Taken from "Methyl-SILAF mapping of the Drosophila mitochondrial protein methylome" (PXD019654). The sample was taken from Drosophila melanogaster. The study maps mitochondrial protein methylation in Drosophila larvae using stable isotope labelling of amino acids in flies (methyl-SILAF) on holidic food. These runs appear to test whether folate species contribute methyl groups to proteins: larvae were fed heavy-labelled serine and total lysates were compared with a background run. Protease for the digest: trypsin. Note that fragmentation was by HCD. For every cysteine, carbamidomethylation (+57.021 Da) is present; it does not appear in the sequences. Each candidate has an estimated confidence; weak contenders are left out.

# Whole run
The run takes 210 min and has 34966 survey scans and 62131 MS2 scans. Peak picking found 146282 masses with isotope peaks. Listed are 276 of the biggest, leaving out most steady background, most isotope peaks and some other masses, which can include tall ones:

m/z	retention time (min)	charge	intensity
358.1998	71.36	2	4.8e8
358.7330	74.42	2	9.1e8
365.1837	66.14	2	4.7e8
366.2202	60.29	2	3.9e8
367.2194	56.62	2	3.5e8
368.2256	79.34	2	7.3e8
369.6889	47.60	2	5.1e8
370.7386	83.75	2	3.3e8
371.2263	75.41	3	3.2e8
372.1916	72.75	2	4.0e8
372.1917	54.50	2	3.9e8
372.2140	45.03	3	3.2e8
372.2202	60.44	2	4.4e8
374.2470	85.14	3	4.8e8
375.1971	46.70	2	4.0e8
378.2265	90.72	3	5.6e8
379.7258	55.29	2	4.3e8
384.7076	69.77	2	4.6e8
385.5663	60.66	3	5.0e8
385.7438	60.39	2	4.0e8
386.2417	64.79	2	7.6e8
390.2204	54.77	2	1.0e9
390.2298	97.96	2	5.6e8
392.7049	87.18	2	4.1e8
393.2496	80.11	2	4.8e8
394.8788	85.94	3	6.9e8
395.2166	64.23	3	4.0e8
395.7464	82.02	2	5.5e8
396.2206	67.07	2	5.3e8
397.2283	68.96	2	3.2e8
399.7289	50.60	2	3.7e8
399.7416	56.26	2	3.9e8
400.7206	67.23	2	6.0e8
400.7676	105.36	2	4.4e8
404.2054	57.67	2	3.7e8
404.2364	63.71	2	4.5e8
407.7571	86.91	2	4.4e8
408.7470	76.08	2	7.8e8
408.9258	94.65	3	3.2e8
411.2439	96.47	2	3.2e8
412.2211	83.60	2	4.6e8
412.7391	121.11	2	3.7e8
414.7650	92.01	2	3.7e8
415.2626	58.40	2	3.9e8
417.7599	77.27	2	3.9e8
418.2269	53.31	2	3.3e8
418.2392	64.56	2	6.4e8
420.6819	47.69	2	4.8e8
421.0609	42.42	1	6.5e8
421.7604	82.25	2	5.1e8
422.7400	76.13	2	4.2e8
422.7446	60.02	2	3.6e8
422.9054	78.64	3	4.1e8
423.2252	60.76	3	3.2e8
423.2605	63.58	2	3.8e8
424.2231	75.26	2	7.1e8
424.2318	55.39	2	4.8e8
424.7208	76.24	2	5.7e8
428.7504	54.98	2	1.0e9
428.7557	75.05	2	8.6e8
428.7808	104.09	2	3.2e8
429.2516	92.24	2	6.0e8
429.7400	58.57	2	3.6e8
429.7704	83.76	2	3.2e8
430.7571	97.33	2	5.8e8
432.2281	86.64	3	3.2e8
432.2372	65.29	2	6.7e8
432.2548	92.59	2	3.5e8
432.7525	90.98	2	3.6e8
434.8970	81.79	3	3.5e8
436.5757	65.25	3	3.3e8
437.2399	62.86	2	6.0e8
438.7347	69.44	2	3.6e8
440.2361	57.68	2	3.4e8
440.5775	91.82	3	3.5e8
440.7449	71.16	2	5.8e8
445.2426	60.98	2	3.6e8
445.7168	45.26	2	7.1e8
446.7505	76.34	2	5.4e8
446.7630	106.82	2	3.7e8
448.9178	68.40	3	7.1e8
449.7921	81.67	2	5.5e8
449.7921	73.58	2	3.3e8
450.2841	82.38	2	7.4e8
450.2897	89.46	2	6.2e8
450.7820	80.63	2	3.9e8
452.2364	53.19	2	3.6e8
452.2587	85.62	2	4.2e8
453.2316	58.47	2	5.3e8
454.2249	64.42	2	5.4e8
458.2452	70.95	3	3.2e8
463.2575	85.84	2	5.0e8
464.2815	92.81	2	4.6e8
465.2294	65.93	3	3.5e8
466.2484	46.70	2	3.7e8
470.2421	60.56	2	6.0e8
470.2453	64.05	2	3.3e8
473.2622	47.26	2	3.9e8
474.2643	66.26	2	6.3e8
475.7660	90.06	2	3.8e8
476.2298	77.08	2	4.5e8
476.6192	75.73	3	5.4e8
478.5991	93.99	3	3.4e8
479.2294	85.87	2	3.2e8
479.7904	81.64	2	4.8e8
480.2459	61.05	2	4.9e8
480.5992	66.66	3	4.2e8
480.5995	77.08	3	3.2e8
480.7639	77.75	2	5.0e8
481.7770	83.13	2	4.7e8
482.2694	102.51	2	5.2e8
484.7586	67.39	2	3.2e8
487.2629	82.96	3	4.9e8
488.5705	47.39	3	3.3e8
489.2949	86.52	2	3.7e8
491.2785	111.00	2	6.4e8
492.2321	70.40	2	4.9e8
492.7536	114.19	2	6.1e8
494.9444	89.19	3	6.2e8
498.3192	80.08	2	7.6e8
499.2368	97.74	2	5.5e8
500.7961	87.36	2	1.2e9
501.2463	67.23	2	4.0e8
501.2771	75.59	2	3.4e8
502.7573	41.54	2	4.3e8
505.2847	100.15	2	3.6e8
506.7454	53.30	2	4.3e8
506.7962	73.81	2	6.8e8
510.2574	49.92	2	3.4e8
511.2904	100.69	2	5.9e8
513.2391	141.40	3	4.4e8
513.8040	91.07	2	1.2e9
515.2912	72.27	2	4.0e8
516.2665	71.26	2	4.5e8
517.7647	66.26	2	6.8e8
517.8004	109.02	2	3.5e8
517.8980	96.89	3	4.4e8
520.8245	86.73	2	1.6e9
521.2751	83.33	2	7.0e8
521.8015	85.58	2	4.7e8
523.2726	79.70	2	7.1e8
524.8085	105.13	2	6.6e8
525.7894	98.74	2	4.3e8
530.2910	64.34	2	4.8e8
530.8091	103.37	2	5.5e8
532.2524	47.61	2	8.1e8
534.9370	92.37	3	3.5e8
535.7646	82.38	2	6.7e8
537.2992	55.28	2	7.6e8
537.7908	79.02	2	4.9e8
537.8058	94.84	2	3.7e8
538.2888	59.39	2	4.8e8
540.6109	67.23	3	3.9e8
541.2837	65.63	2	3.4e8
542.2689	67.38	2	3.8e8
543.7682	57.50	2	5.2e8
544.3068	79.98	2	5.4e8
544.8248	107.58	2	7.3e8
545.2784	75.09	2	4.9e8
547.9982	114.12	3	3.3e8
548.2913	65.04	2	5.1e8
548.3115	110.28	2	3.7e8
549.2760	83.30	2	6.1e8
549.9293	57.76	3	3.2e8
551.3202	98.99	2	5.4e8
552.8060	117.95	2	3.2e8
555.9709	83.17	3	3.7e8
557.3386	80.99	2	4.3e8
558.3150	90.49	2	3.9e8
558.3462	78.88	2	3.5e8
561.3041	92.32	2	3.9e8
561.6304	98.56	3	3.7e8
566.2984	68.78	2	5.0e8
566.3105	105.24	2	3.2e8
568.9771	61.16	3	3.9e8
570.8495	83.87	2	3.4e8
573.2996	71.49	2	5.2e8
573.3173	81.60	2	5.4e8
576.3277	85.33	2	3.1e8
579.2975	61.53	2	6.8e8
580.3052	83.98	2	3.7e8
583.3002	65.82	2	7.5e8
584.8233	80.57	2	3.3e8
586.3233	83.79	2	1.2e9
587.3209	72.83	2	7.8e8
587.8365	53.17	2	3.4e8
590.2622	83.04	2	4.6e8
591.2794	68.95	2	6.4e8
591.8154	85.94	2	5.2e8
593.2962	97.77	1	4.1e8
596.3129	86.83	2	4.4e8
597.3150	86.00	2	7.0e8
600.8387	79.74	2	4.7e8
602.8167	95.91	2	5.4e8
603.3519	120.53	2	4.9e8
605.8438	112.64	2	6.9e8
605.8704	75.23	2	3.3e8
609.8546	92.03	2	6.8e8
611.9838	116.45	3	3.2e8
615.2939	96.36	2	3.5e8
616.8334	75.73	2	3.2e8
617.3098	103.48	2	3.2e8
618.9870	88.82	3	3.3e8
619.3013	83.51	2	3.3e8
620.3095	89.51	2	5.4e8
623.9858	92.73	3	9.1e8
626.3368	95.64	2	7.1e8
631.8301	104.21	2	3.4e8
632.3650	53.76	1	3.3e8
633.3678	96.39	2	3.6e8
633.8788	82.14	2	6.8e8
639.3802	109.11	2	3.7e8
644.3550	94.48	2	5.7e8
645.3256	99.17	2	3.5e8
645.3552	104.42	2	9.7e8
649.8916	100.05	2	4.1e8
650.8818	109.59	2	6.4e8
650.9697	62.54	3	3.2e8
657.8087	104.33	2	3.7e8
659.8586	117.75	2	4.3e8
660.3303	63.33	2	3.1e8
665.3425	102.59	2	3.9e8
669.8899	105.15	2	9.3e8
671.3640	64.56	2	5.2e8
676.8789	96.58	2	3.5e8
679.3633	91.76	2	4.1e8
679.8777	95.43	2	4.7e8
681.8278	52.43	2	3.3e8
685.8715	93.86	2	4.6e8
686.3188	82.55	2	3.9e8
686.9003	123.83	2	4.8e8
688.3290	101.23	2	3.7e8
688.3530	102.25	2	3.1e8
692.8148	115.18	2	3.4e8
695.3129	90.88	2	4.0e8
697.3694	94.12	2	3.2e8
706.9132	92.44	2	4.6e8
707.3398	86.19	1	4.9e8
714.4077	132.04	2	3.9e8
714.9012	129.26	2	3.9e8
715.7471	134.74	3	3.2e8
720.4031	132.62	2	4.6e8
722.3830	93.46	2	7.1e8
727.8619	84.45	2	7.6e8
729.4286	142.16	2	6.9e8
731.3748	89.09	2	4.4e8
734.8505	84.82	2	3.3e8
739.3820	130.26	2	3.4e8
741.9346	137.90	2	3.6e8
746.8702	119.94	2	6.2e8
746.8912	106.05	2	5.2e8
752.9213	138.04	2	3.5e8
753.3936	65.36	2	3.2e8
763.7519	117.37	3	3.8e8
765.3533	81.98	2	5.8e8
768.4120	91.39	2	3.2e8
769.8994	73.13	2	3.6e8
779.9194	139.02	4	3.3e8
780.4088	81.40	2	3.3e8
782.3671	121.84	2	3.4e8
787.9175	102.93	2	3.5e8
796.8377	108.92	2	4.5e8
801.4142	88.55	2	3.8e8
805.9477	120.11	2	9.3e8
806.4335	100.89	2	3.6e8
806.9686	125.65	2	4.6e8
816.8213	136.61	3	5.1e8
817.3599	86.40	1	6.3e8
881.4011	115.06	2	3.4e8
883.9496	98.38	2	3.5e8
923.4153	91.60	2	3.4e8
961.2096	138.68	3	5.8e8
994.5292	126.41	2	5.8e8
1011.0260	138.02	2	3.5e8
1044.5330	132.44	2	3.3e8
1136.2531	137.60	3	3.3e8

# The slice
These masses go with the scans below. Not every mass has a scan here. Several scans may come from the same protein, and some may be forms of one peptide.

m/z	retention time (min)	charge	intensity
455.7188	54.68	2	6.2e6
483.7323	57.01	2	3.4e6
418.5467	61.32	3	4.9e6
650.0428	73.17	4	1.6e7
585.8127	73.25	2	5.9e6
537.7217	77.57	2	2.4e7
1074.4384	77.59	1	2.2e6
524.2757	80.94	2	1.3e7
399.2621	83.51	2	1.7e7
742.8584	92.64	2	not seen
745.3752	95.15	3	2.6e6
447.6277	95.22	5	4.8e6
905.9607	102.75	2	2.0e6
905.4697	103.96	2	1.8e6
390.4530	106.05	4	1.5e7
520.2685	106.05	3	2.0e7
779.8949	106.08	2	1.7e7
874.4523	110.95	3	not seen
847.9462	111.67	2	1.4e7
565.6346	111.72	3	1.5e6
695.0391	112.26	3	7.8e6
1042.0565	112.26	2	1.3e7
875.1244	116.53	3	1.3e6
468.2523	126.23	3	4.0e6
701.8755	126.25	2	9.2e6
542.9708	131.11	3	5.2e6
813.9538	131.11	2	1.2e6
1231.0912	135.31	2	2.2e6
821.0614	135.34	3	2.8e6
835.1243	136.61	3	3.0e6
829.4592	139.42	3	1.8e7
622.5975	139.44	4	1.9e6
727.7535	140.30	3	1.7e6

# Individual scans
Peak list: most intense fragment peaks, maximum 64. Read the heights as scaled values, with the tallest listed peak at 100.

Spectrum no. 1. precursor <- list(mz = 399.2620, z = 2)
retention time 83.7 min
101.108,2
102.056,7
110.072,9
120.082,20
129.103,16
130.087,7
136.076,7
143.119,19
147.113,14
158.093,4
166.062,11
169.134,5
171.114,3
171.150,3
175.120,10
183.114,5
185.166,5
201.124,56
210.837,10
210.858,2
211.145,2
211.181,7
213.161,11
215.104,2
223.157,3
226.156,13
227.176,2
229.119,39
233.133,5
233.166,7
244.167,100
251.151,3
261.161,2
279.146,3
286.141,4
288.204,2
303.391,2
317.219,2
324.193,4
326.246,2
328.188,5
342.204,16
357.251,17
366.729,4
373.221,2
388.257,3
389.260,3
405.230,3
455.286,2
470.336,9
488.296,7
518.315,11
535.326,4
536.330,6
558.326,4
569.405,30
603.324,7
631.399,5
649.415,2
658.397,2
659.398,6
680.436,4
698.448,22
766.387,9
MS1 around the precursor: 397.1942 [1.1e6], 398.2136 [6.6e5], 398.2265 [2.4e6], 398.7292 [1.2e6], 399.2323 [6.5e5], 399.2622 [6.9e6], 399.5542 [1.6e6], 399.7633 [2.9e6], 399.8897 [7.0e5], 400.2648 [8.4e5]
Ranking:
1. VEVLLPK (confidence 0.99)
Peak identities:
244.167: y2+
201.124: a2+
229.119: b2+
569.405: y5+
698.448: y6+
357.251: y3+
342.204: internal EVL
129.103: y1-H2O+
147.113: y1+
226.156: y2-H2O+
213.161: internal VL
470.336: y4+
130.087: y1-NH3+
102.056: imm(E)
328.188: b3+
185.166: internal VL-CO
324.193: internal EVL-H2O
680.436: y6-H2O+
455.286: internal EVLL
326.246: internal VLL
211.145: internal LP
101.108: imm(K)
227.176: internal LL

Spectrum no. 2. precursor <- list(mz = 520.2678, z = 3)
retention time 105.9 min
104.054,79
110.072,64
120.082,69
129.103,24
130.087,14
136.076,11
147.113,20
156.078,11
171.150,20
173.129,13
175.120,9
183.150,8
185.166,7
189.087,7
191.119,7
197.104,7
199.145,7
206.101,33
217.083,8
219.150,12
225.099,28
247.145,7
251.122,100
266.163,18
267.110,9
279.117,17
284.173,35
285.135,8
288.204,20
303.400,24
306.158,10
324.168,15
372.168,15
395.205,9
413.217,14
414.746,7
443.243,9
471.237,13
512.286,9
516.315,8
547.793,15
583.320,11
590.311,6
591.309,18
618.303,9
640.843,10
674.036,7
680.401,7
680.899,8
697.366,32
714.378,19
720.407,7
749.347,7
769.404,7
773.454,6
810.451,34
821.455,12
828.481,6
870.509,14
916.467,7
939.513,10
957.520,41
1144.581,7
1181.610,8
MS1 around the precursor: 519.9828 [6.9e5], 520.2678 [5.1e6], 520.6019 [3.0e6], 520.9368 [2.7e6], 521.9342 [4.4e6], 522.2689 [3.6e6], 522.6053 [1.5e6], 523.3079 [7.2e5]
Ranking:
1. MFVSHFINAVEHK (confidence 0.99)
Peak identities:
251.122: a2+
104.054: imm(M)
120.082: imm(F)
110.072: imm(H)
957.520: y8+
284.173: y2+
810.451: y7+
697.366: y6+
225.099: internal SH
129.103: y1-H2O+
147.113: y1+
714.378: y12++
591.309: y10++
266.163: y2-H2O+
279.117: b2+
547.793: y9++
372.168: internal SHF
324.168: internal VSH
413.217: y3+
130.087: y1-NH3+
471.237: internal FVSH
219.150: internal FV-CO
583.320: y5+
306.158: internal VSH-H2O
939.513: y8-H2O+
640.843: y11++
512.286: y4+
395.205: y3-H2O+
267.110: internal EH
1181.610: y10+
285.135: internal HF
247.145: internal FV
197.104: internal SH-CO
749.347: b6+

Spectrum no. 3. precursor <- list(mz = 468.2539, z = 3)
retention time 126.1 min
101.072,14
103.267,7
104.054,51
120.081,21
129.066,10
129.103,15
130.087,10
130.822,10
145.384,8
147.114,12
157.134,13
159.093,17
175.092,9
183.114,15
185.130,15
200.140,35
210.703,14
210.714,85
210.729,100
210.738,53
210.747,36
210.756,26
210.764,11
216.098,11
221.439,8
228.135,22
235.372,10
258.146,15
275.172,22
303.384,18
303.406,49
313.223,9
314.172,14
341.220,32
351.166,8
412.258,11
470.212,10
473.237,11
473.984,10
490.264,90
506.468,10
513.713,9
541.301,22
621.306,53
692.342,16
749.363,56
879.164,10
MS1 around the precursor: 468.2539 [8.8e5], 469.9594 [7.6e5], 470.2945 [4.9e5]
Ranking:
1. NLLAEIGAMSQQK (confidence 0.99)
Peak identities:
490.264: y4+
749.363: y7+
621.306: y5+
104.054: imm(M)
200.140: a2+
341.220: b3+
541.301: b5+
275.172: y2+
228.135: b2+
692.342: y6+
185.130: internal LA
129.103: y1-H2O+
258.146: y2-NH3+
101.072: imm(Q)
314.172: internal LAE
157.134: internal LA-CO
147.114: y1+
412.258: b4+
473.237: y4-NH3+
216.098: internal SQ
129.066: internal GA
130.087: y1-NH3+
313.223: a3+

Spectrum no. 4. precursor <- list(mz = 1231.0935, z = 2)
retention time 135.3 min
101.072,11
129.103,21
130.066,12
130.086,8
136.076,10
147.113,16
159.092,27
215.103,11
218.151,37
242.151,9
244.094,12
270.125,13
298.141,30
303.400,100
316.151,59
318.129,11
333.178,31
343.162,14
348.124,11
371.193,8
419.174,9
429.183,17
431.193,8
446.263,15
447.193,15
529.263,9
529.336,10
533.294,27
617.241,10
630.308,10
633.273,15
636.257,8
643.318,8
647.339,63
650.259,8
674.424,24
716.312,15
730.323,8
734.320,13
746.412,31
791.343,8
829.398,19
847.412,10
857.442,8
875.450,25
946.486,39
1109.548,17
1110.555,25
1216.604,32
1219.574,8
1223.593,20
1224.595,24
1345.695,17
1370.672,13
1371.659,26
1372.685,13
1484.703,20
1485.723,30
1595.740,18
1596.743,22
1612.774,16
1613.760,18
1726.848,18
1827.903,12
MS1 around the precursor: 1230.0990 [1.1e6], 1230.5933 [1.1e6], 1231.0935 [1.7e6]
Ranking:
1. VDTMWTLQNFNYAEVNSLDAK with an M+2 precursor (confidence 0.90)
2. VDTMWTLQ(+0.98)NFNYAEVNSLDAK with an M+1 precursor (confidence 0.05)
Peak identities for the leading candidate:
647.339: y6+
316.151: b3+
946.486: y9+
218.151: y2+
333.178: y3+
746.412: y7+
298.141: b3-H2O+
533.294: y5+
159.092: imm(W)
1110.555: y10+ 13C
875.450: y8+
1224.595: y11+ 13C
1596.743: y14-NH3+ 13C
129.103: y1-H2O+
1484.703: y13+
1223.593: y11+
829.398: b7-H2O+
1595.740: y14-NH3+
429.183: b4-H2O+
1109.548: y10+
1612.774: y14+
147.113: y1+
716.312: b6-H2O+
633.273: b5+
447.193: b4+
446.263: y4+
343.162: internal EVN
734.320: b6+
1370.672: y12+
101.072: imm(Q)
215.103: b2+
348.124: internal DTM
318.129: internal MW
847.412: b7+
630.308: y6-NH3+
136.076: imm(Y)
242.151: internal LQ
419.174: internal TMW
130.086: y1-NH3+
857.442: y8-H2O+

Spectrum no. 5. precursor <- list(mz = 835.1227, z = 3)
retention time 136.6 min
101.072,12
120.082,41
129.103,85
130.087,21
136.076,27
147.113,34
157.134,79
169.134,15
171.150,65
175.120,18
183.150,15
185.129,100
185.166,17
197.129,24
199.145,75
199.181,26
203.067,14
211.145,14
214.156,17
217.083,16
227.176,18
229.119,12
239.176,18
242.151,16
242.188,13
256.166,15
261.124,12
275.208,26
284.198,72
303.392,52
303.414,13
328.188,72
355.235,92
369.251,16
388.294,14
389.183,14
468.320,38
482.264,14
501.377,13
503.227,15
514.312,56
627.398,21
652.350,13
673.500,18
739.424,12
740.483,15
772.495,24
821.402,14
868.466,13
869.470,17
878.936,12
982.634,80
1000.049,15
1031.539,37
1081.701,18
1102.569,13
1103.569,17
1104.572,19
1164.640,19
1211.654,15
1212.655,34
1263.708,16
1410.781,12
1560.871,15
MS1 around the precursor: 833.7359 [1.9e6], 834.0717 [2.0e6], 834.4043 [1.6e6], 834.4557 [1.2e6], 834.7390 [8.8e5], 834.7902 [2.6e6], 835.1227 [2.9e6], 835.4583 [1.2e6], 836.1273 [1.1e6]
Ranking:
1. VVELPYQNPDFSM(+15.99)LLLLPNRK with an M+1 precursor (confidence 0.90)
Peak identities:
129.103: y1-H2O+
199.145: b2+
328.188: b3+
171.150: a2+
514.312: y4+
120.082: imm(F)
1031.539: y17++
147.113: y1+
136.076: imm(Y)
627.398: y5+
130.087: y1-NH3+
503.227: internal PYQN
740.483: y6+
389.183: internal PYQ
101.072: imm(Q)

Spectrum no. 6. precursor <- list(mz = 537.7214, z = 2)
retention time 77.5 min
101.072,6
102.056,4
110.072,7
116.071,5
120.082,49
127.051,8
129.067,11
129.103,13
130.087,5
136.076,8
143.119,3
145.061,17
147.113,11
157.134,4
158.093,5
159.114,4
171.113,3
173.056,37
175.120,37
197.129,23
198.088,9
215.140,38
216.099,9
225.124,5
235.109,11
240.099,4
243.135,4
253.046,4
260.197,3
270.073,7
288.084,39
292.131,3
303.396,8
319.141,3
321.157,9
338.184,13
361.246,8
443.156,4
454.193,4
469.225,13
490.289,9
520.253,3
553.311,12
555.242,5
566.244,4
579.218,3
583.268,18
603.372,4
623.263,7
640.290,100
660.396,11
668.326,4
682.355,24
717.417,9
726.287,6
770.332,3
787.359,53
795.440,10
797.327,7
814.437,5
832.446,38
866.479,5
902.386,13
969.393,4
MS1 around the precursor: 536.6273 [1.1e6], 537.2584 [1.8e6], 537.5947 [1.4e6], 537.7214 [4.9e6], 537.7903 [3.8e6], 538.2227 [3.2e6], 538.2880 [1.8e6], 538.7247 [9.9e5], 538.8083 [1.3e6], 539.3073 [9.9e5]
Ranking:
1. DGDFGNMYR (confidence 0.99)
Peak identities:
640.290: y5+
787.359: y6+
120.082: imm(F)
288.084: b3+
175.120: y1+
173.056: b2+
583.268: y4+
145.061: a2+
338.184: y2+
902.386: y7+
469.225: y3+
321.157: y2-NH3+
136.076: imm(Y)
623.263: y5-NH3+
270.073: b3-H2O+
158.093: y1-NH3+
566.244: y4-NH3+
319.141: internal FGN
770.332: y6-NH3+
Probable second peptide in the scan: EIDGGLETIK (2+, m/z 537.79): y1+ 147.113, b2+ 243.135, y2+ 260.197, y3+ 361.246, y4+ 490.289, y5+ 603.372, y6+ 660.396, y7+ 717.417, y8+ 832.446

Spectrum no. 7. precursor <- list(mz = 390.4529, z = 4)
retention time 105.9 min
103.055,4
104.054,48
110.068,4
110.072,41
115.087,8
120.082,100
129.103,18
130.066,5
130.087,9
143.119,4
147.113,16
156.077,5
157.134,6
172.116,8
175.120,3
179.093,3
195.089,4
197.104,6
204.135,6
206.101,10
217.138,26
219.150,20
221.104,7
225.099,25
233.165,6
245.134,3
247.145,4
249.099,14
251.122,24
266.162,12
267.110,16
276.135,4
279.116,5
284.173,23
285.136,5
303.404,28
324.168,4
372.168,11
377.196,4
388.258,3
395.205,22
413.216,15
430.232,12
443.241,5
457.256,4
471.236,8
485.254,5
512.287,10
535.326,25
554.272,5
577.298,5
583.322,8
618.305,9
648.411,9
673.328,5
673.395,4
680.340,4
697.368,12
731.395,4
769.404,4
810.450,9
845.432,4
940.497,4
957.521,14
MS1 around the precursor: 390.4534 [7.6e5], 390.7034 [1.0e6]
The same neutral mass as scan 2, in a different charge state and at about the same time. Shared peaks include scan 2's y1+, y2+, y3+, y4+, y5+, y6+, y7+ and y8+.
Ranking:
1. MFVSHFINAVEHK (confidence 0.99)
Peak identities:
120.082: imm(F)
104.054: imm(M)
110.072: imm(H)
225.099: internal SH
251.122: a2+
284.173: y2+
395.205: y3-H2O+
219.150: internal FV-CO
129.103: y1-H2O+
267.110: internal EH
147.113: y1+
413.216: y3+
249.099: internal EH-H2O
957.521: y8+
697.368: y6+
266.162: y2-H2O+
372.168: internal SHF
512.287: y4+
130.087: y1-NH3+
810.450: y7+
471.236: internal FVSH
583.322: y5+
197.104: internal SH-CO
285.136: internal HF
279.116: b2+
485.254: internal SHFI
680.340: y6-NH3+
247.145: internal FV
324.168: internal VSH
940.497: y8-NH3+

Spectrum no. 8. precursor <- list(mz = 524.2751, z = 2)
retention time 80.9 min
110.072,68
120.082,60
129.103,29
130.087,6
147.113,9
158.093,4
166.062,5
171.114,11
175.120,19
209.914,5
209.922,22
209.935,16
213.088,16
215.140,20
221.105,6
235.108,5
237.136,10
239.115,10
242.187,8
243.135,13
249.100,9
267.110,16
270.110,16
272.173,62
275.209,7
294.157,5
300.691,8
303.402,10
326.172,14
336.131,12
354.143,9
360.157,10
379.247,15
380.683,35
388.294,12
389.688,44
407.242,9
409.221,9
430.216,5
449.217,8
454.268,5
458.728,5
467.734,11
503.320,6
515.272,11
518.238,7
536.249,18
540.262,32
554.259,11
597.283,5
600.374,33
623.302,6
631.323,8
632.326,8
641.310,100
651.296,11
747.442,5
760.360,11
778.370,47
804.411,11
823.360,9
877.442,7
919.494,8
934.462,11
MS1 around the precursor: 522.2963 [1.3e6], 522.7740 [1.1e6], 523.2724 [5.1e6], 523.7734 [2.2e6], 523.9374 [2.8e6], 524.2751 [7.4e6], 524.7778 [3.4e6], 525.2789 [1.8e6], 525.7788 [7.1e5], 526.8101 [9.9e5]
Ranking:
1. LGVHTMFSR (confidence 0.99)
Peak identities:
641.310: y5+
110.072: imm(H)
120.082: imm(F)
778.370: y6+
389.688: y6++
380.683: y6-H2O++
540.262: y4+
175.120: y1+
379.247: a4+
467.734: y8++
760.360: y6-H2O+
171.114: b2+
934.462: y8+
515.272: precursor-H2O++
239.115: internal HT
237.136: internal VH
407.242: b4+
409.221: y3+
242.187: a3+
877.442: y7+
221.105: internal HT-H2O
623.302: y5-H2O+
235.108: internal FS
294.157: internal GVH
458.728: y8-H2O++
430.216: y7-H2O++
158.093: y1-NH3+

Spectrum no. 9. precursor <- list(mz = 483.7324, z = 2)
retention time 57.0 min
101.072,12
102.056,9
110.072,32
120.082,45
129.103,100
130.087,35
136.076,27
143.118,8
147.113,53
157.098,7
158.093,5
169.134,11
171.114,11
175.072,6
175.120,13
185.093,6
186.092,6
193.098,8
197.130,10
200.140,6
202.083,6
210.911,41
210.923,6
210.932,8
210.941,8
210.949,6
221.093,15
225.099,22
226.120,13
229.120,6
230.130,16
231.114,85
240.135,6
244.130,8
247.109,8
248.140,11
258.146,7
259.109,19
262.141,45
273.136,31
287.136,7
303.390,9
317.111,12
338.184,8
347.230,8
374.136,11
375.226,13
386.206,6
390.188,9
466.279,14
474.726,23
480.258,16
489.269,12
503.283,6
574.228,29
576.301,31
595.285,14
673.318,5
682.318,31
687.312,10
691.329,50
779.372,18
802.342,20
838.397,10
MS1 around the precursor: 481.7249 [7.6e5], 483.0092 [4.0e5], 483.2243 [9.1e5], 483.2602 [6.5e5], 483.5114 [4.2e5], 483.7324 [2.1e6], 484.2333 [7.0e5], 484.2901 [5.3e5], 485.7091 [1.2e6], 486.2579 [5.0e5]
Ranking:
1. QFDSNIDK (confidence 0.99)
Peak identities:
129.103: y1-H2O+
147.113: y1+
691.329: y6+
262.141: y2+
120.082: imm(F)
130.087: y1-NH3+
576.301: y5+
574.228: b5-H2O+
474.726: precursor-H2O++
802.342: b7-H2O+
259.109: b2-NH3+
375.226: y3+
101.072: a1+
317.111: internal DSN
489.269: y4+
248.140: a2+
374.136: b3-NH3+
687.312: b6-H2O+
838.397: y7+
244.130: y2-H2O+
673.318: y6-H2O+

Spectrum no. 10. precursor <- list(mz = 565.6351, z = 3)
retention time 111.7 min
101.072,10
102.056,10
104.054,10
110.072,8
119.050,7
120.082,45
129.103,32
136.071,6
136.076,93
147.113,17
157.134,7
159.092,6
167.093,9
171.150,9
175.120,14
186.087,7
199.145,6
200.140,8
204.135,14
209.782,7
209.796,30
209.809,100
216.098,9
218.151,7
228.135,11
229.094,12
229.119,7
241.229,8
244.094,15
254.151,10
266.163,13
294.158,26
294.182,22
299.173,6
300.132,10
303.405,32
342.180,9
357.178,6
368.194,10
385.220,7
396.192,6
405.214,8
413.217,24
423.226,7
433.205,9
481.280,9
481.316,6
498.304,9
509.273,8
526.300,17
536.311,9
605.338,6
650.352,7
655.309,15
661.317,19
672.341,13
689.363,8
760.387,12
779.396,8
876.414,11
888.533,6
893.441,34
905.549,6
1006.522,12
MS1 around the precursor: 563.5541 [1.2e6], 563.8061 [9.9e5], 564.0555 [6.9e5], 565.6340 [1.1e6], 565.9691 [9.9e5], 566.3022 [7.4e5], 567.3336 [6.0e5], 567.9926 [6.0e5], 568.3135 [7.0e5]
Ranking:
1. LANNIYINENLEFK (confidence 0.99)
Peak identities:
136.076: imm(Y)
120.082: imm(F)
893.441: y7+
129.103: y1-H2O+
413.217: b4+
294.182: y2+
147.113: y1+
526.300: b5+
672.341: b6-NH3+
1006.522: y8+
876.414: y7-NH3+
102.056: imm(E)
300.132: internal ANN
498.304: a5+
342.180: internal NNI
536.311: y4+
779.396: y6+
509.273: b5-NH3+
405.214: y3-H2O+
689.363: b6+
157.134: a2+
650.352: y5+
385.220: a4+
423.226: y3+
299.173: b3+
396.192: b4-NH3+
357.178: internal INE

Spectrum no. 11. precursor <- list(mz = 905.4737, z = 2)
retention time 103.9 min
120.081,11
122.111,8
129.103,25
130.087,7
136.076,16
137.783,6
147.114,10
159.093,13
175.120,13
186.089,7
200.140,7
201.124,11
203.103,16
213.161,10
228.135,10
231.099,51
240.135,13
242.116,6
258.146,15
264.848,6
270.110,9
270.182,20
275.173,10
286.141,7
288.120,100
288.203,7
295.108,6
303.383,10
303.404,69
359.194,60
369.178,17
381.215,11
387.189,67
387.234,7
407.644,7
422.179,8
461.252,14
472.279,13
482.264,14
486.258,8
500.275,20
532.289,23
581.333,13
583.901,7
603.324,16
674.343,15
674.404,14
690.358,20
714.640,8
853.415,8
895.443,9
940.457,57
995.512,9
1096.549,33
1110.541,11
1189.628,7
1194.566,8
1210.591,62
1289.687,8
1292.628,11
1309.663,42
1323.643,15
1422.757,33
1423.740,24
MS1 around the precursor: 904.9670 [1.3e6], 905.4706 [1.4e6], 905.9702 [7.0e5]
Ranking:
1. TEGVIVNGVSYSAAWQK with an M+1 precursor (confidence 0.99)
Peak identities:
288.120: b3+
387.189: b4+
1210.591: y11+
359.194: a4+
940.457: y8+
231.099: b2+
1309.663: y12+
1096.549: y10+
1422.757: y13+
129.103: y1-H2O+
532.289: y4+
270.182: internal GVI
500.275: b5+
690.358: y6+
369.178: b4-H2O+
603.324: y5+
136.076: imm(Y)
203.103: a2+
258.146: y2-NH3+
461.252: y3+
482.264: b5-H2O+
472.279: a5+
159.093: imm(W)
581.333: b6-H2O+
1292.628: y12-NH3+
213.161: internal VI
147.114: y1+
275.173: y2+
270.110: b3-H2O+
853.415: y7+
130.087: y1-NH3+
286.141: internal EGV

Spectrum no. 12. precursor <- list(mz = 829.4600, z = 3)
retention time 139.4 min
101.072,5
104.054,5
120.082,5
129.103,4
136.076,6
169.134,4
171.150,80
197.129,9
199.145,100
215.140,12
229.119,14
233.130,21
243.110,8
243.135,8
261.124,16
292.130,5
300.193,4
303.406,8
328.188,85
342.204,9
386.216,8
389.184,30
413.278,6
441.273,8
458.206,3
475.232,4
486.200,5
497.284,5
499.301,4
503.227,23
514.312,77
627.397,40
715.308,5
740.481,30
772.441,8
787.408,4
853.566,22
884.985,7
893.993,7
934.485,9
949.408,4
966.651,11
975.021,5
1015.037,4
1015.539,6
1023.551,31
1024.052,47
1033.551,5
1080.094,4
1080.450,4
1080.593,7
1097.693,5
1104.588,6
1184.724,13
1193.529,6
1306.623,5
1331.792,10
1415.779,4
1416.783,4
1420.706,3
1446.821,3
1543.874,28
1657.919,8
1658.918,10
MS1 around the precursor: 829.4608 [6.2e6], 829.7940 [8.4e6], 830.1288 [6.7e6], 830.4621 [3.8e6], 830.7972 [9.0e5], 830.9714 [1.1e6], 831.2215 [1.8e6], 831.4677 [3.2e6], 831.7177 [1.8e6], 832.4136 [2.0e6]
Ranking:
1. VVELPYQNPDFSMLLLLPNRK (confidence 0.99)
Peak identities:
199.145: b2+
328.188: b3+
171.150: a2+
514.312: y4+
1024.052: y17++ 13C
627.397: y5+
1023.551: y17++
740.481: y6+
389.184: internal PYQ
1543.874: y13+
503.227: internal PYQN
853.566: y7+
233.130: internal PY-CO
261.124: internal PY
229.119: internal VE
1184.724: y10+
215.140: internal EL-CO
966.651: y8+
1331.792: y11+
1658.918: y14+ 13C
342.204: internal VEL
1657.919: y14+
243.135: internal EL
243.110: internal QN
441.273: b4+
772.441: y13++
884.985: y15-NH3++
1080.593: y18++ 13C
1015.539: y17-NH3++ 13C
136.076: imm(Y)
413.278: a4+
1097.693: y9+
715.308: internal PYQNPD
292.130: internal YQ
104.054: imm(M)
975.021: y16++
101.072: imm(Q)
497.284: y4-NH3+
120.082: imm(F)
1015.037: y17-NH3++
129.103: y1-H2O+
300.193: a3+
1080.094: y18++
1446.821: y12+

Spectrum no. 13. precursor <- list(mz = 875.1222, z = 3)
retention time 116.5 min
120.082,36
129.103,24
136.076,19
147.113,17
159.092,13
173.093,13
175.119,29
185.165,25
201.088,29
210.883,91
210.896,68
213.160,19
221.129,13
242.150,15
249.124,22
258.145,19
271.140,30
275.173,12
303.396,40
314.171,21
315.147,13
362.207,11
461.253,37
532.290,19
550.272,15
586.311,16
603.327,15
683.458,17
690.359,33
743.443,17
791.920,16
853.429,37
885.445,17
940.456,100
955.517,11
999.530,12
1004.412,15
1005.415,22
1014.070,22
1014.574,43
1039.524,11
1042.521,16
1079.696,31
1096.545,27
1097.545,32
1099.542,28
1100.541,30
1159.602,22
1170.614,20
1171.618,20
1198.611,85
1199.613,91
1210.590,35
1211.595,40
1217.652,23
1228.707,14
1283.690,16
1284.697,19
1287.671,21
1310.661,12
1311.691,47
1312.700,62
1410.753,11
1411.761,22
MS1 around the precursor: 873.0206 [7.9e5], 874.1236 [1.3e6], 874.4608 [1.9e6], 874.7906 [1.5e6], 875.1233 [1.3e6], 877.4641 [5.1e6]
Ranking:
1. AELLNDRTEGVIVNGVSYSAAWQK with an M+3 precursor (confidence 0.95)
Peak identities:
940.456: y8+
1199.613: b11+ 13C
1198.611: b11+
1312.700: b12+ 13C
1311.691: b12+
1211.595: y11+ 13C
853.429: y7+
461.253: y3+
1210.590: y11+
690.359: y6+
1097.545: y20++
271.140: internal VNG
1100.541: b10+ 13C
201.088: b2+
1099.542: b10+
1096.545: y10+
129.103: y1-H2O+
1411.761: b13+ 13C
314.171: b3+
1171.618: a11+ 13C
1170.614: a11+
258.145: y2-NH3+
136.076: imm(Y)
532.290: y4+
147.113: y1+
1042.521: b9+
550.272: b10++
603.327: y5+
159.092: imm(W)
173.093: a2+
275.173: y2+
1410.753: b13+
1039.524: y9+

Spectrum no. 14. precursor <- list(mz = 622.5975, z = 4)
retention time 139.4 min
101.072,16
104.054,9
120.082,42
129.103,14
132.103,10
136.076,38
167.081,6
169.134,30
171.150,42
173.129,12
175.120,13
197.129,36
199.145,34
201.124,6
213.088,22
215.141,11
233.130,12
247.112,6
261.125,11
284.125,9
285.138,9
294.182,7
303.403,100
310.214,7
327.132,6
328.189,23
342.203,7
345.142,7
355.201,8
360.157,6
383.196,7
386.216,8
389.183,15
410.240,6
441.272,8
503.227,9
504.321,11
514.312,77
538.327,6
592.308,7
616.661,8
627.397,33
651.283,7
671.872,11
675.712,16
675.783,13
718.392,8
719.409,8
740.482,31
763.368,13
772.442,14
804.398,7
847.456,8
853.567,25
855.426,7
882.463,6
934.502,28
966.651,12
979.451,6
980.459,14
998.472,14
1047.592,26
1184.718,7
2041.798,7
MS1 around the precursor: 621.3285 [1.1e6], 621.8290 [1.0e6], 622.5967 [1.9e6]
Ranking:
1. VVELPYQNPDFSMLLLLPNRK with an M+1 precursor (confidence 0.98)
Peak identities:
514.312: y4+
171.150: a2+
120.082: imm(F)
136.076: imm(Y)
199.145: b2+
627.397: y5+
740.482: y6+
853.567: y7+
328.189: b3+
101.072: imm(Q)
389.183: internal PYQ
129.103: y1-H2O+
772.442: y13++
966.651: y8+
503.227: internal PYQN
104.054: imm(M)
441.272: b4+
342.203: internal VEL
1184.718: y10+
327.132: internal NPD
360.157: internal PDF
538.327: b5+

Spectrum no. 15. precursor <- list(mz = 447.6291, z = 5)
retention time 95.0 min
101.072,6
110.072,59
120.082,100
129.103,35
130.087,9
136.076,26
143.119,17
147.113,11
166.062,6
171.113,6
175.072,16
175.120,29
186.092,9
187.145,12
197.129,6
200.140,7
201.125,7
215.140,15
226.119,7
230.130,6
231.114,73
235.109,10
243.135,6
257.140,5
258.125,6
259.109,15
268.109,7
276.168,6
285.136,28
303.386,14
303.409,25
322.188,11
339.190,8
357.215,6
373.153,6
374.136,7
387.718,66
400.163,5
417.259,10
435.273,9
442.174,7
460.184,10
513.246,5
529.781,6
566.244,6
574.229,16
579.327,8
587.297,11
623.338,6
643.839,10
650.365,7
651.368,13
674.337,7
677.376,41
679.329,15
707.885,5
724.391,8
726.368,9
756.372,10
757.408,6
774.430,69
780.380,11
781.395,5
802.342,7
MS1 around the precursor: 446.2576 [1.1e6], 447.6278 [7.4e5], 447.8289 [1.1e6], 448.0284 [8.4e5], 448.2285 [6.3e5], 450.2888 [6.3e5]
Ranking:
1. QFDSNIDKLDFHPPYNKR (confidence 0.90)
Peak identities:
120.082: imm(F)
774.430: y6+
387.718: y6++
110.072: imm(H)
677.376: y5+
175.120: y1+
285.136: internal FH
136.076: imm(Y)
574.229: b5-H2O+
259.109: b2-NH3+
587.297: y9++
643.839: y10++
417.259: y3+
460.184: b4-H2O+
339.190: y5++
802.342: b7-H2O+
374.136: b3-NH3+
373.153: b3-H2O+
101.072: a1+
258.125: b2-H2O+
529.781: y8++
357.215: internal IDK
757.408: y6-NH3+
257.140: internal FH-CO
707.885: y11++
400.163: internal DFH
513.246: internal LDFH

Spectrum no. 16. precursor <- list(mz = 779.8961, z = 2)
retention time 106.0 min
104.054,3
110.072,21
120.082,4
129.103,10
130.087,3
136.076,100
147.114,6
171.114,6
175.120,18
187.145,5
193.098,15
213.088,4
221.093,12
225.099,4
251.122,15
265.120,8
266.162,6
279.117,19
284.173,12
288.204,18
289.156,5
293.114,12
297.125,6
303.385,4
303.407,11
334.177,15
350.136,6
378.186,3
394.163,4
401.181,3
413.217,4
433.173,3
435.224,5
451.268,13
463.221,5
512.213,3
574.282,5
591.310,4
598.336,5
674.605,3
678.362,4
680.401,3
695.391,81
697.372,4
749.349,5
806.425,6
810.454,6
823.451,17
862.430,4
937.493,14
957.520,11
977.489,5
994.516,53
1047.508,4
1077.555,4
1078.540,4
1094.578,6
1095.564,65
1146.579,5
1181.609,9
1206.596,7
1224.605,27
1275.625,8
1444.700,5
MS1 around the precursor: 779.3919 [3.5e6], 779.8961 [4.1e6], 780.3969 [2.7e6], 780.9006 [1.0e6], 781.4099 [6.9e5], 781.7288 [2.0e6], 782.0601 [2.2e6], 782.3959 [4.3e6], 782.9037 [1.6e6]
Same neutral mass as scan 2, at another charge and at about the same time. Shared peaks include that scan's y1+, y2+, y3+, y6+, y7+, y8+, y10+ and y10++.
Ranking:
1. MFVSHFINAVEHK (confidence 0.99)
Peak identities:
110.072: imm(H)
279.117: b2+
251.122: a2+
284.173: y2+
957.520: y8+
129.103: y1-H2O+
1181.609: y10+
1275.625: b11+
810.454: y7+
266.162: y2-H2O+
147.114: y1+
1094.578: y9+
1146.579: b10+
749.349: b6+
120.082: imm(F)
413.217: y3+
1047.508: b9+
697.372: y6+
591.310: y10++
862.430: b7+
1077.555: y9-NH3+
378.186: b3+
130.087: y1-NH3+
104.054: imm(M)
Probable second peptide in the scan: LGYETGNQPFYLR (2+, m/z 779.39): b2+ 171.114, y1+ 175.120, y2+ 288.204, b3+ 334.177, y3+ 451.268, b4+ 463.221, y4+ 598.336, y5+ 695.391, y6+ 823.451, y7+ 937.493, y8+ 994.516, y9+ 1095.564, y10+ 1224.605, y12+ 1444.700

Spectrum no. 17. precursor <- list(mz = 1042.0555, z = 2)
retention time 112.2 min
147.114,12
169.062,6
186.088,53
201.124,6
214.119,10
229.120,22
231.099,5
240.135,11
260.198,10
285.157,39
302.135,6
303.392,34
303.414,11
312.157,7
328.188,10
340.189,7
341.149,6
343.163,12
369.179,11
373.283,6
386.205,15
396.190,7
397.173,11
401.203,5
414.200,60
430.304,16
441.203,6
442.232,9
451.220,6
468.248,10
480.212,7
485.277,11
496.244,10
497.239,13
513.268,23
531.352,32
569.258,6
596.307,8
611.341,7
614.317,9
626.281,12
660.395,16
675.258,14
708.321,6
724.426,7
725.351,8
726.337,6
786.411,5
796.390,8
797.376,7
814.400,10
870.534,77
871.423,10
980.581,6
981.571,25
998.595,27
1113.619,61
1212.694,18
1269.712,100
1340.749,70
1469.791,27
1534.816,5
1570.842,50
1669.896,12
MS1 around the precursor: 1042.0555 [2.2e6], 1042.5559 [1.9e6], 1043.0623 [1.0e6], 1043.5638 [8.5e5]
Ranking:
1. ANVEVTEAGVDQPLETGLLK (confidence 0.99)
Peak identities:
1269.712: y12+
870.534: y8+
1340.749: y13+
1113.619: y10+
414.200: b4+
186.088: b2+
1570.842: y15+
285.157: b3+
531.352: y5+
1469.791: y14+
998.595: y9+
981.571: y9-NH3+
513.268: b5+
229.120: internal VE
1212.694: y11+
430.304: y4+
660.395: y6+
386.205: a4+
147.114: y1+
343.163: internal NVE
1669.896: y16+
485.277: a5+
397.173: b4-NH3+
496.244: b5-NH3+
871.423: b9+
328.188: internal VEV
214.119: internal NV
814.400: b8+
468.248: internal QPLE
260.198: y2+
442.232: internal NVEV
614.317: b6+
796.390: b8-H2O+
725.351: b7-H2O+
596.307: b6-H2O+
611.341: internal PLETGL
340.189: internal PLE
396.190: b4-H2O+
797.376: b8-NH3+
302.135: internal TEA
201.124: internal VT
726.337: b7-NH3+
341.149: internal DQP
169.062: b2-NH3+
980.581: y9-H2O+
373.283: y3+
401.203: internal VTEA
231.099: internal TE

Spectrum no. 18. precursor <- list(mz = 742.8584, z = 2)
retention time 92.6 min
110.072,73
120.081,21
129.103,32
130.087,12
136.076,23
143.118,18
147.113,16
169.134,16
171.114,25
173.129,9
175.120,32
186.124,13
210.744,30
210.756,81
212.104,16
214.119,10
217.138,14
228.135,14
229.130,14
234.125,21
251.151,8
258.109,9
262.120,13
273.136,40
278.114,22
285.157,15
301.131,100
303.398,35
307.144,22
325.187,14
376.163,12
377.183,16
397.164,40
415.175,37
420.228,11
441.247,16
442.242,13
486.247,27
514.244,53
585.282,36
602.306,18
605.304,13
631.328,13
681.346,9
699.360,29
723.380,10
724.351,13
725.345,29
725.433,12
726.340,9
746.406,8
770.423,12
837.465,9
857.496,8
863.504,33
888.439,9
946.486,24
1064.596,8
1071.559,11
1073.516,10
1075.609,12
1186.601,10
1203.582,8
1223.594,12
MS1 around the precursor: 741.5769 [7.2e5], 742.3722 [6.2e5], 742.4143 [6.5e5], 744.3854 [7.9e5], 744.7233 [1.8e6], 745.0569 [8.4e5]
Ranking:
1. NFNYAEVNSLDAK (confidence 0.70)
Peak identities:
129.103: y1-H2O+
946.486: y9+
136.076: imm(Y)
120.081: imm(F)
234.125: a2+
147.113: y1+
262.120: b2+
1223.594: y11+
376.163: b3+
130.087: y1-NH3+
746.406: y7+

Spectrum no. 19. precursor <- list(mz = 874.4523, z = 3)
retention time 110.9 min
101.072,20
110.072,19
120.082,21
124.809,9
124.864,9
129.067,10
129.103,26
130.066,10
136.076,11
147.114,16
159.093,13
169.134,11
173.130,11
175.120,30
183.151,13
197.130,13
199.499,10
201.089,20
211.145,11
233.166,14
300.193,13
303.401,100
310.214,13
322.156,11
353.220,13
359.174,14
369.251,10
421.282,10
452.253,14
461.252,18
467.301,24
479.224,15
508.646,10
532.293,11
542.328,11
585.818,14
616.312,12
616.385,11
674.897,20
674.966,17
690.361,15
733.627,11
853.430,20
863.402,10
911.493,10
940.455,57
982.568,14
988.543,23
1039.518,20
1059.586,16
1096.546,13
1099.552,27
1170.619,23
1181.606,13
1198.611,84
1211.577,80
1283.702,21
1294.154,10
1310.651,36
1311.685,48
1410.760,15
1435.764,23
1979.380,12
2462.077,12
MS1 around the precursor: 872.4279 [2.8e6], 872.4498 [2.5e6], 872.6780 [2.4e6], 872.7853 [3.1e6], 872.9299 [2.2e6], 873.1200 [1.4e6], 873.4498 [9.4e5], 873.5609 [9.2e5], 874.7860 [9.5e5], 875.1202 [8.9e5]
Ranking:
1. AELLNDRTEGVIVN(+0.98)GVSYSAAWQK (confidence 0.90)
Peak identities:
1198.611: b11+
1211.577: y11+
940.455: y8+
1311.685: b12+
1310.651: y12+
1099.552: b10+
129.103: y1-H2O+
1170.619: a11+
1283.702: a12+
101.072: imm(Q)
201.089: b2+
853.430: y7+
1039.518: y9+
461.252: y3+
147.114: y1+
1410.760: b13+
690.361: y6+
1181.606: b11-NH3+
1096.546: y10+
159.093: imm(W)
532.293: y4+
136.076: imm(Y)
369.251: internal GVIV

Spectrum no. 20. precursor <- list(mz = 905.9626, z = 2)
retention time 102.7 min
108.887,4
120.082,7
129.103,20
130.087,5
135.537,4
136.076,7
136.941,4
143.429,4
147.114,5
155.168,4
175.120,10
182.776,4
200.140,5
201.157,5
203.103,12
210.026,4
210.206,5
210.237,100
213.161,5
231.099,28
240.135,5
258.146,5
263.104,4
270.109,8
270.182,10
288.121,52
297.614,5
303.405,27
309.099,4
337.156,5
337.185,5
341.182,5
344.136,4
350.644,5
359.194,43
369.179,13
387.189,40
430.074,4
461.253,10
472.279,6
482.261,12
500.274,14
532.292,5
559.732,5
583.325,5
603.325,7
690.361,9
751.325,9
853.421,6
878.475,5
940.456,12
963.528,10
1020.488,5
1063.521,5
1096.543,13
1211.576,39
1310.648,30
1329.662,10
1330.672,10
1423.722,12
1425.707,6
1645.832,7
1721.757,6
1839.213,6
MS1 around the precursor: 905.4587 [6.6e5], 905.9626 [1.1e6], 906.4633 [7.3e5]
Ranking:
1. TEGVIVN(+0.98)GVSYSAAWQK with an M+1 precursor (confidence 0.90)
Peak identities:
288.121: b3+
359.194: a4+
387.189: b4+
1211.576: y11+
1310.648: y12+
231.099: b2+
129.103: y1-H2O+
500.274: b5+
369.179: b4-H2O+
1096.543: y10+
940.456: y8+
482.261: b5-H2O+
1423.722: y13+
203.103: a2+
461.253: y3+
270.182: internal GVI
690.361: y6+
270.109: b3-H2O+
603.325: y5+
136.076: imm(Y)
853.421: y7+
472.279: a5+
532.292: y4+
130.087: y1-NH3+
213.161: internal VI
147.114: y1+
258.146: y2-NH3+

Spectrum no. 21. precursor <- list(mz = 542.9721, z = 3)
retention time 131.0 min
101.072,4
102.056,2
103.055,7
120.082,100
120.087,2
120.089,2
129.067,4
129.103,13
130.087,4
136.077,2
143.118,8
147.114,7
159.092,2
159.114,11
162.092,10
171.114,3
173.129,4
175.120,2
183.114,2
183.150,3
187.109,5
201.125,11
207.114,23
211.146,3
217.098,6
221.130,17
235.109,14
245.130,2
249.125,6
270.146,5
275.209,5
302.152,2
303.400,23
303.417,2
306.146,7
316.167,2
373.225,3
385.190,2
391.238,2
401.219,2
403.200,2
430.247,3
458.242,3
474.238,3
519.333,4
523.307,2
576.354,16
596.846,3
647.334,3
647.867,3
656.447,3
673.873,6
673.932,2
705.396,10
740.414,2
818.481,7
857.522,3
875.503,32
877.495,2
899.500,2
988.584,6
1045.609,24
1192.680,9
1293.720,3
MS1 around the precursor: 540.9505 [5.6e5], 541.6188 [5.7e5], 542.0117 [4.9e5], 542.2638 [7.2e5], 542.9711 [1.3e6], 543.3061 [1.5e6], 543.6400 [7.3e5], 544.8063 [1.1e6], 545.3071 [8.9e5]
Ranking:
1. FSVTFGLGLEGPFKK (confidence 0.99)
Peak identities:
120.082: imm(F)
875.503: y8+
1045.609: y10+
207.114: a2+
221.130: internal TF-CO
576.354: y5+
235.109: b2+
129.103: y1-H2O+
201.125: internal VT
159.114: internal SV-CO
705.396: y6+
1192.680: y11+
143.118: internal GL-CO
147.114: y1+
306.146: internal TFG
818.481: y7+
988.584: y9+
249.125: internal TF
217.098: b2-H2O+
187.109: internal SV
275.209: y2+
130.087: y1-NH3+
173.129: internal VT-CO
519.333: y4+
430.247: internal GPFK
373.225: internal PFK
596.846: y11++
171.114: internal GL
1293.720: y12+
102.056: imm(E)
316.167: b3-H2O+
740.414: y14++
523.307: y10++
245.130: internal PF
183.114: internal VT-H2O
302.152: internal GPF

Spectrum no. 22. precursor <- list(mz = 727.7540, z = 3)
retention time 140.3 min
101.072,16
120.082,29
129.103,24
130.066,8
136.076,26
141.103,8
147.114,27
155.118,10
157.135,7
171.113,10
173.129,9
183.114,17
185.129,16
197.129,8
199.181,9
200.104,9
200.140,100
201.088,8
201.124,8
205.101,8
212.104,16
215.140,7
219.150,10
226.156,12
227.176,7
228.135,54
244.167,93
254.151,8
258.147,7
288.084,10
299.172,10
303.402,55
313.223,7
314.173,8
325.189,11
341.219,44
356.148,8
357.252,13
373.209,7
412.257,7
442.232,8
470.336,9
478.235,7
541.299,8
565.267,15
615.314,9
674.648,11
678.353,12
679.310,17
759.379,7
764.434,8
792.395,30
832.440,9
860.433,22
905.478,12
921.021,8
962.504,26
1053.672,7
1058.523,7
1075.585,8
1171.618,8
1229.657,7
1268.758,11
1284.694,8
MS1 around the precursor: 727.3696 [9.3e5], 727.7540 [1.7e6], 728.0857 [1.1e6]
Against scan 3, this peptide measures about 778.50 Da heavier. Shared peaks include that scan's b2+, b3+, b4+, b5+ and y1+. Moved by the same mass: that scan's y2+ to 1053.672 (y9+ here), y4+ to 1268.758 (y11+ here).
Ranking:
1. NLLAEIGAMSQQKVEVLLPK (confidence 0.99)
Peak identities:
200.140: a2+
244.167: y2+
228.135: b2+
341.219: b3+
147.114: y1+
129.103: y1-H2O+
101.072: imm(Q)
357.252: y3+
226.156: y2-H2O+
1268.758: y11+
470.336: y4+
921.021: y17++
764.434: y14++
314.173: internal LAE
541.299: b5+
313.223: a3+
1053.672: y9+
412.257: b4+

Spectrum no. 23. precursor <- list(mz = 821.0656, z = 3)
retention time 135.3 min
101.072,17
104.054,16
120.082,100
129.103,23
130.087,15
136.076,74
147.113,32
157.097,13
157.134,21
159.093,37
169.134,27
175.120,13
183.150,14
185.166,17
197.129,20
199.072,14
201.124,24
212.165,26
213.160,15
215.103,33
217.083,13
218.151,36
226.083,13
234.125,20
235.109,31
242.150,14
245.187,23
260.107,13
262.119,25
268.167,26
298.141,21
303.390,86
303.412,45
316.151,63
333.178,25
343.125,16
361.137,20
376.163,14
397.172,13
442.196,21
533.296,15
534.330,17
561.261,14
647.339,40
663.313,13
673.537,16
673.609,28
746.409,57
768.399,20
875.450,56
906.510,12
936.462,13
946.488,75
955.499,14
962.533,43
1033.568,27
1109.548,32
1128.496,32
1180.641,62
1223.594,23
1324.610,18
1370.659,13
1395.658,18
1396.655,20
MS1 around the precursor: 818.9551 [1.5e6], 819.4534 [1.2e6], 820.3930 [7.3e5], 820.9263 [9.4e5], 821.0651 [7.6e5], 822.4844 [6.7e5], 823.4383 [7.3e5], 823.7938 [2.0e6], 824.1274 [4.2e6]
Ranking:
1. VDTMWTLQNFNYAEVNSLDAK with an M+2 precursor (confidence 0.98)
Peak identities:
120.082: imm(F)
946.488: y9+
136.076: imm(Y)
316.151: b3+
746.409: y7+
875.450: y8+
647.339: y6+
159.093: imm(W)
218.151: y2+
215.103: b2+
1109.548: y10+
147.113: y1+
235.109: internal YA
262.119: internal NF
333.178: y3+
201.124: y2-NH3+
129.103: y1-H2O+
1223.594: y11+
298.141: b3-H2O+
234.125: internal NF-CO
101.072: imm(Q)
104.054: imm(M)
533.296: y5+
130.087: y1-NH3+
242.150: internal LQ
199.072: internal DT-H2O
376.163: internal NFN
1370.659: y12+
217.083: internal DT

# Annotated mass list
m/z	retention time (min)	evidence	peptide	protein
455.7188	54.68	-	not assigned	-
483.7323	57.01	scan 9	QFDSNIDK	Spn43Ab
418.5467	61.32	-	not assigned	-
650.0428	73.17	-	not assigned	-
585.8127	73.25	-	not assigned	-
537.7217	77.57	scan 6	DGDFGNMYR	Spn43Ab
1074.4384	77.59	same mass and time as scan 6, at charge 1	DGDFGNMYR	Spn43Ab
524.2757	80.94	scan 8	LGVHTMFSR	Spn43Ab
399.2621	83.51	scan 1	VEVLLPK	Spn43Ab
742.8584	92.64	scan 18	NFNYAEVNSLDAK (uncertain)	Spn43Ab, if the peptide is right
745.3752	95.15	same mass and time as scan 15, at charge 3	QFDSNIDKLDFHPPYNKR	Spn43Ab
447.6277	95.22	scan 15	QFDSNIDKLDFHPPYNKR	Spn43Ab
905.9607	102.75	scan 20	TEGVIVN(+0.98)GVSYSAAWQK with an M+1 precursor	Spn43Ab
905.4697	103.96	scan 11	TEGVIVNGVSYSAAWQK with an M+1 precursor	Spn43Ab
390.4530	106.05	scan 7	MFVSHFINAVEHK	Spn43Ab
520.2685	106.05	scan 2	MFVSHFINAVEHK	Spn43Ab
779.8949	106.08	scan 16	MFVSHFINAVEHK	Spn43Ab
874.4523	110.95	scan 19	AELLNDRTEGVIVN(+0.98)GVSYSAAWQK	Spn43Ab
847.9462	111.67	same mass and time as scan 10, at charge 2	LANNIYINENLEFK	Spn43Ab
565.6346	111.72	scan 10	LANNIYINENLEFK	Spn43Ab
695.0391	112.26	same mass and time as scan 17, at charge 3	ANVEVTEAGVDQPLETGLLK	Spn43Ab
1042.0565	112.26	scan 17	ANVEVTEAGVDQPLETGLLK	Spn43Ab
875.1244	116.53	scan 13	AELLNDRTEGVIVNGVSYSAAWQK with an M+3 precursor	Spn43Ab
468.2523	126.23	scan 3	NLLAEIGAMSQQK	Spn43Ab
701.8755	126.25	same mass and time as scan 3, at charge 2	NLLAEIGAMSQQK	Spn43Ab
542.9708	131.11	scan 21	FSVTFGLGLEGPFKK	Spn43Ab
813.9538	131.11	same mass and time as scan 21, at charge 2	FSVTFGLGLEGPFKK	Spn43Ab
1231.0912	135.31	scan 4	VDTMWTLQNFNYAEVNSLDAK with an M+2 precursor	Spn43Ab
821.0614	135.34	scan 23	VDTMWTLQNFNYAEVNSLDAK with an M+2 precursor	Spn43Ab
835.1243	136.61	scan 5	VVELPYQNPDFSM(+15.99)LLLLPNRK with an M+1 precursor	Spn43Ab
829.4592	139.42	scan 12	VVELPYQNPDFSMLLLLPNRK	Spn43Ab
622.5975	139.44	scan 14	VVELPYQNPDFSMLLLLPNRK with an M+1 precursor	Spn43Ab
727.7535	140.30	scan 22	NLLAEIGAMSQQKVEVLLPK	Spn43Ab

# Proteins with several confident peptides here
- Scans 1, 2, 3, 4, 5, 6, 7, 8, 9, 10, 11, 12, 13, 14, 15, 16, 17, 19, 20, 21, 22 and 23: 15 peptides of FI01422p (Spn43Ab, A1Z6V5). These scans cover residues 108-121, 131-148, 171-194, 216-257 and 271-356 of its 393 residues. Scan 18 may belong here too.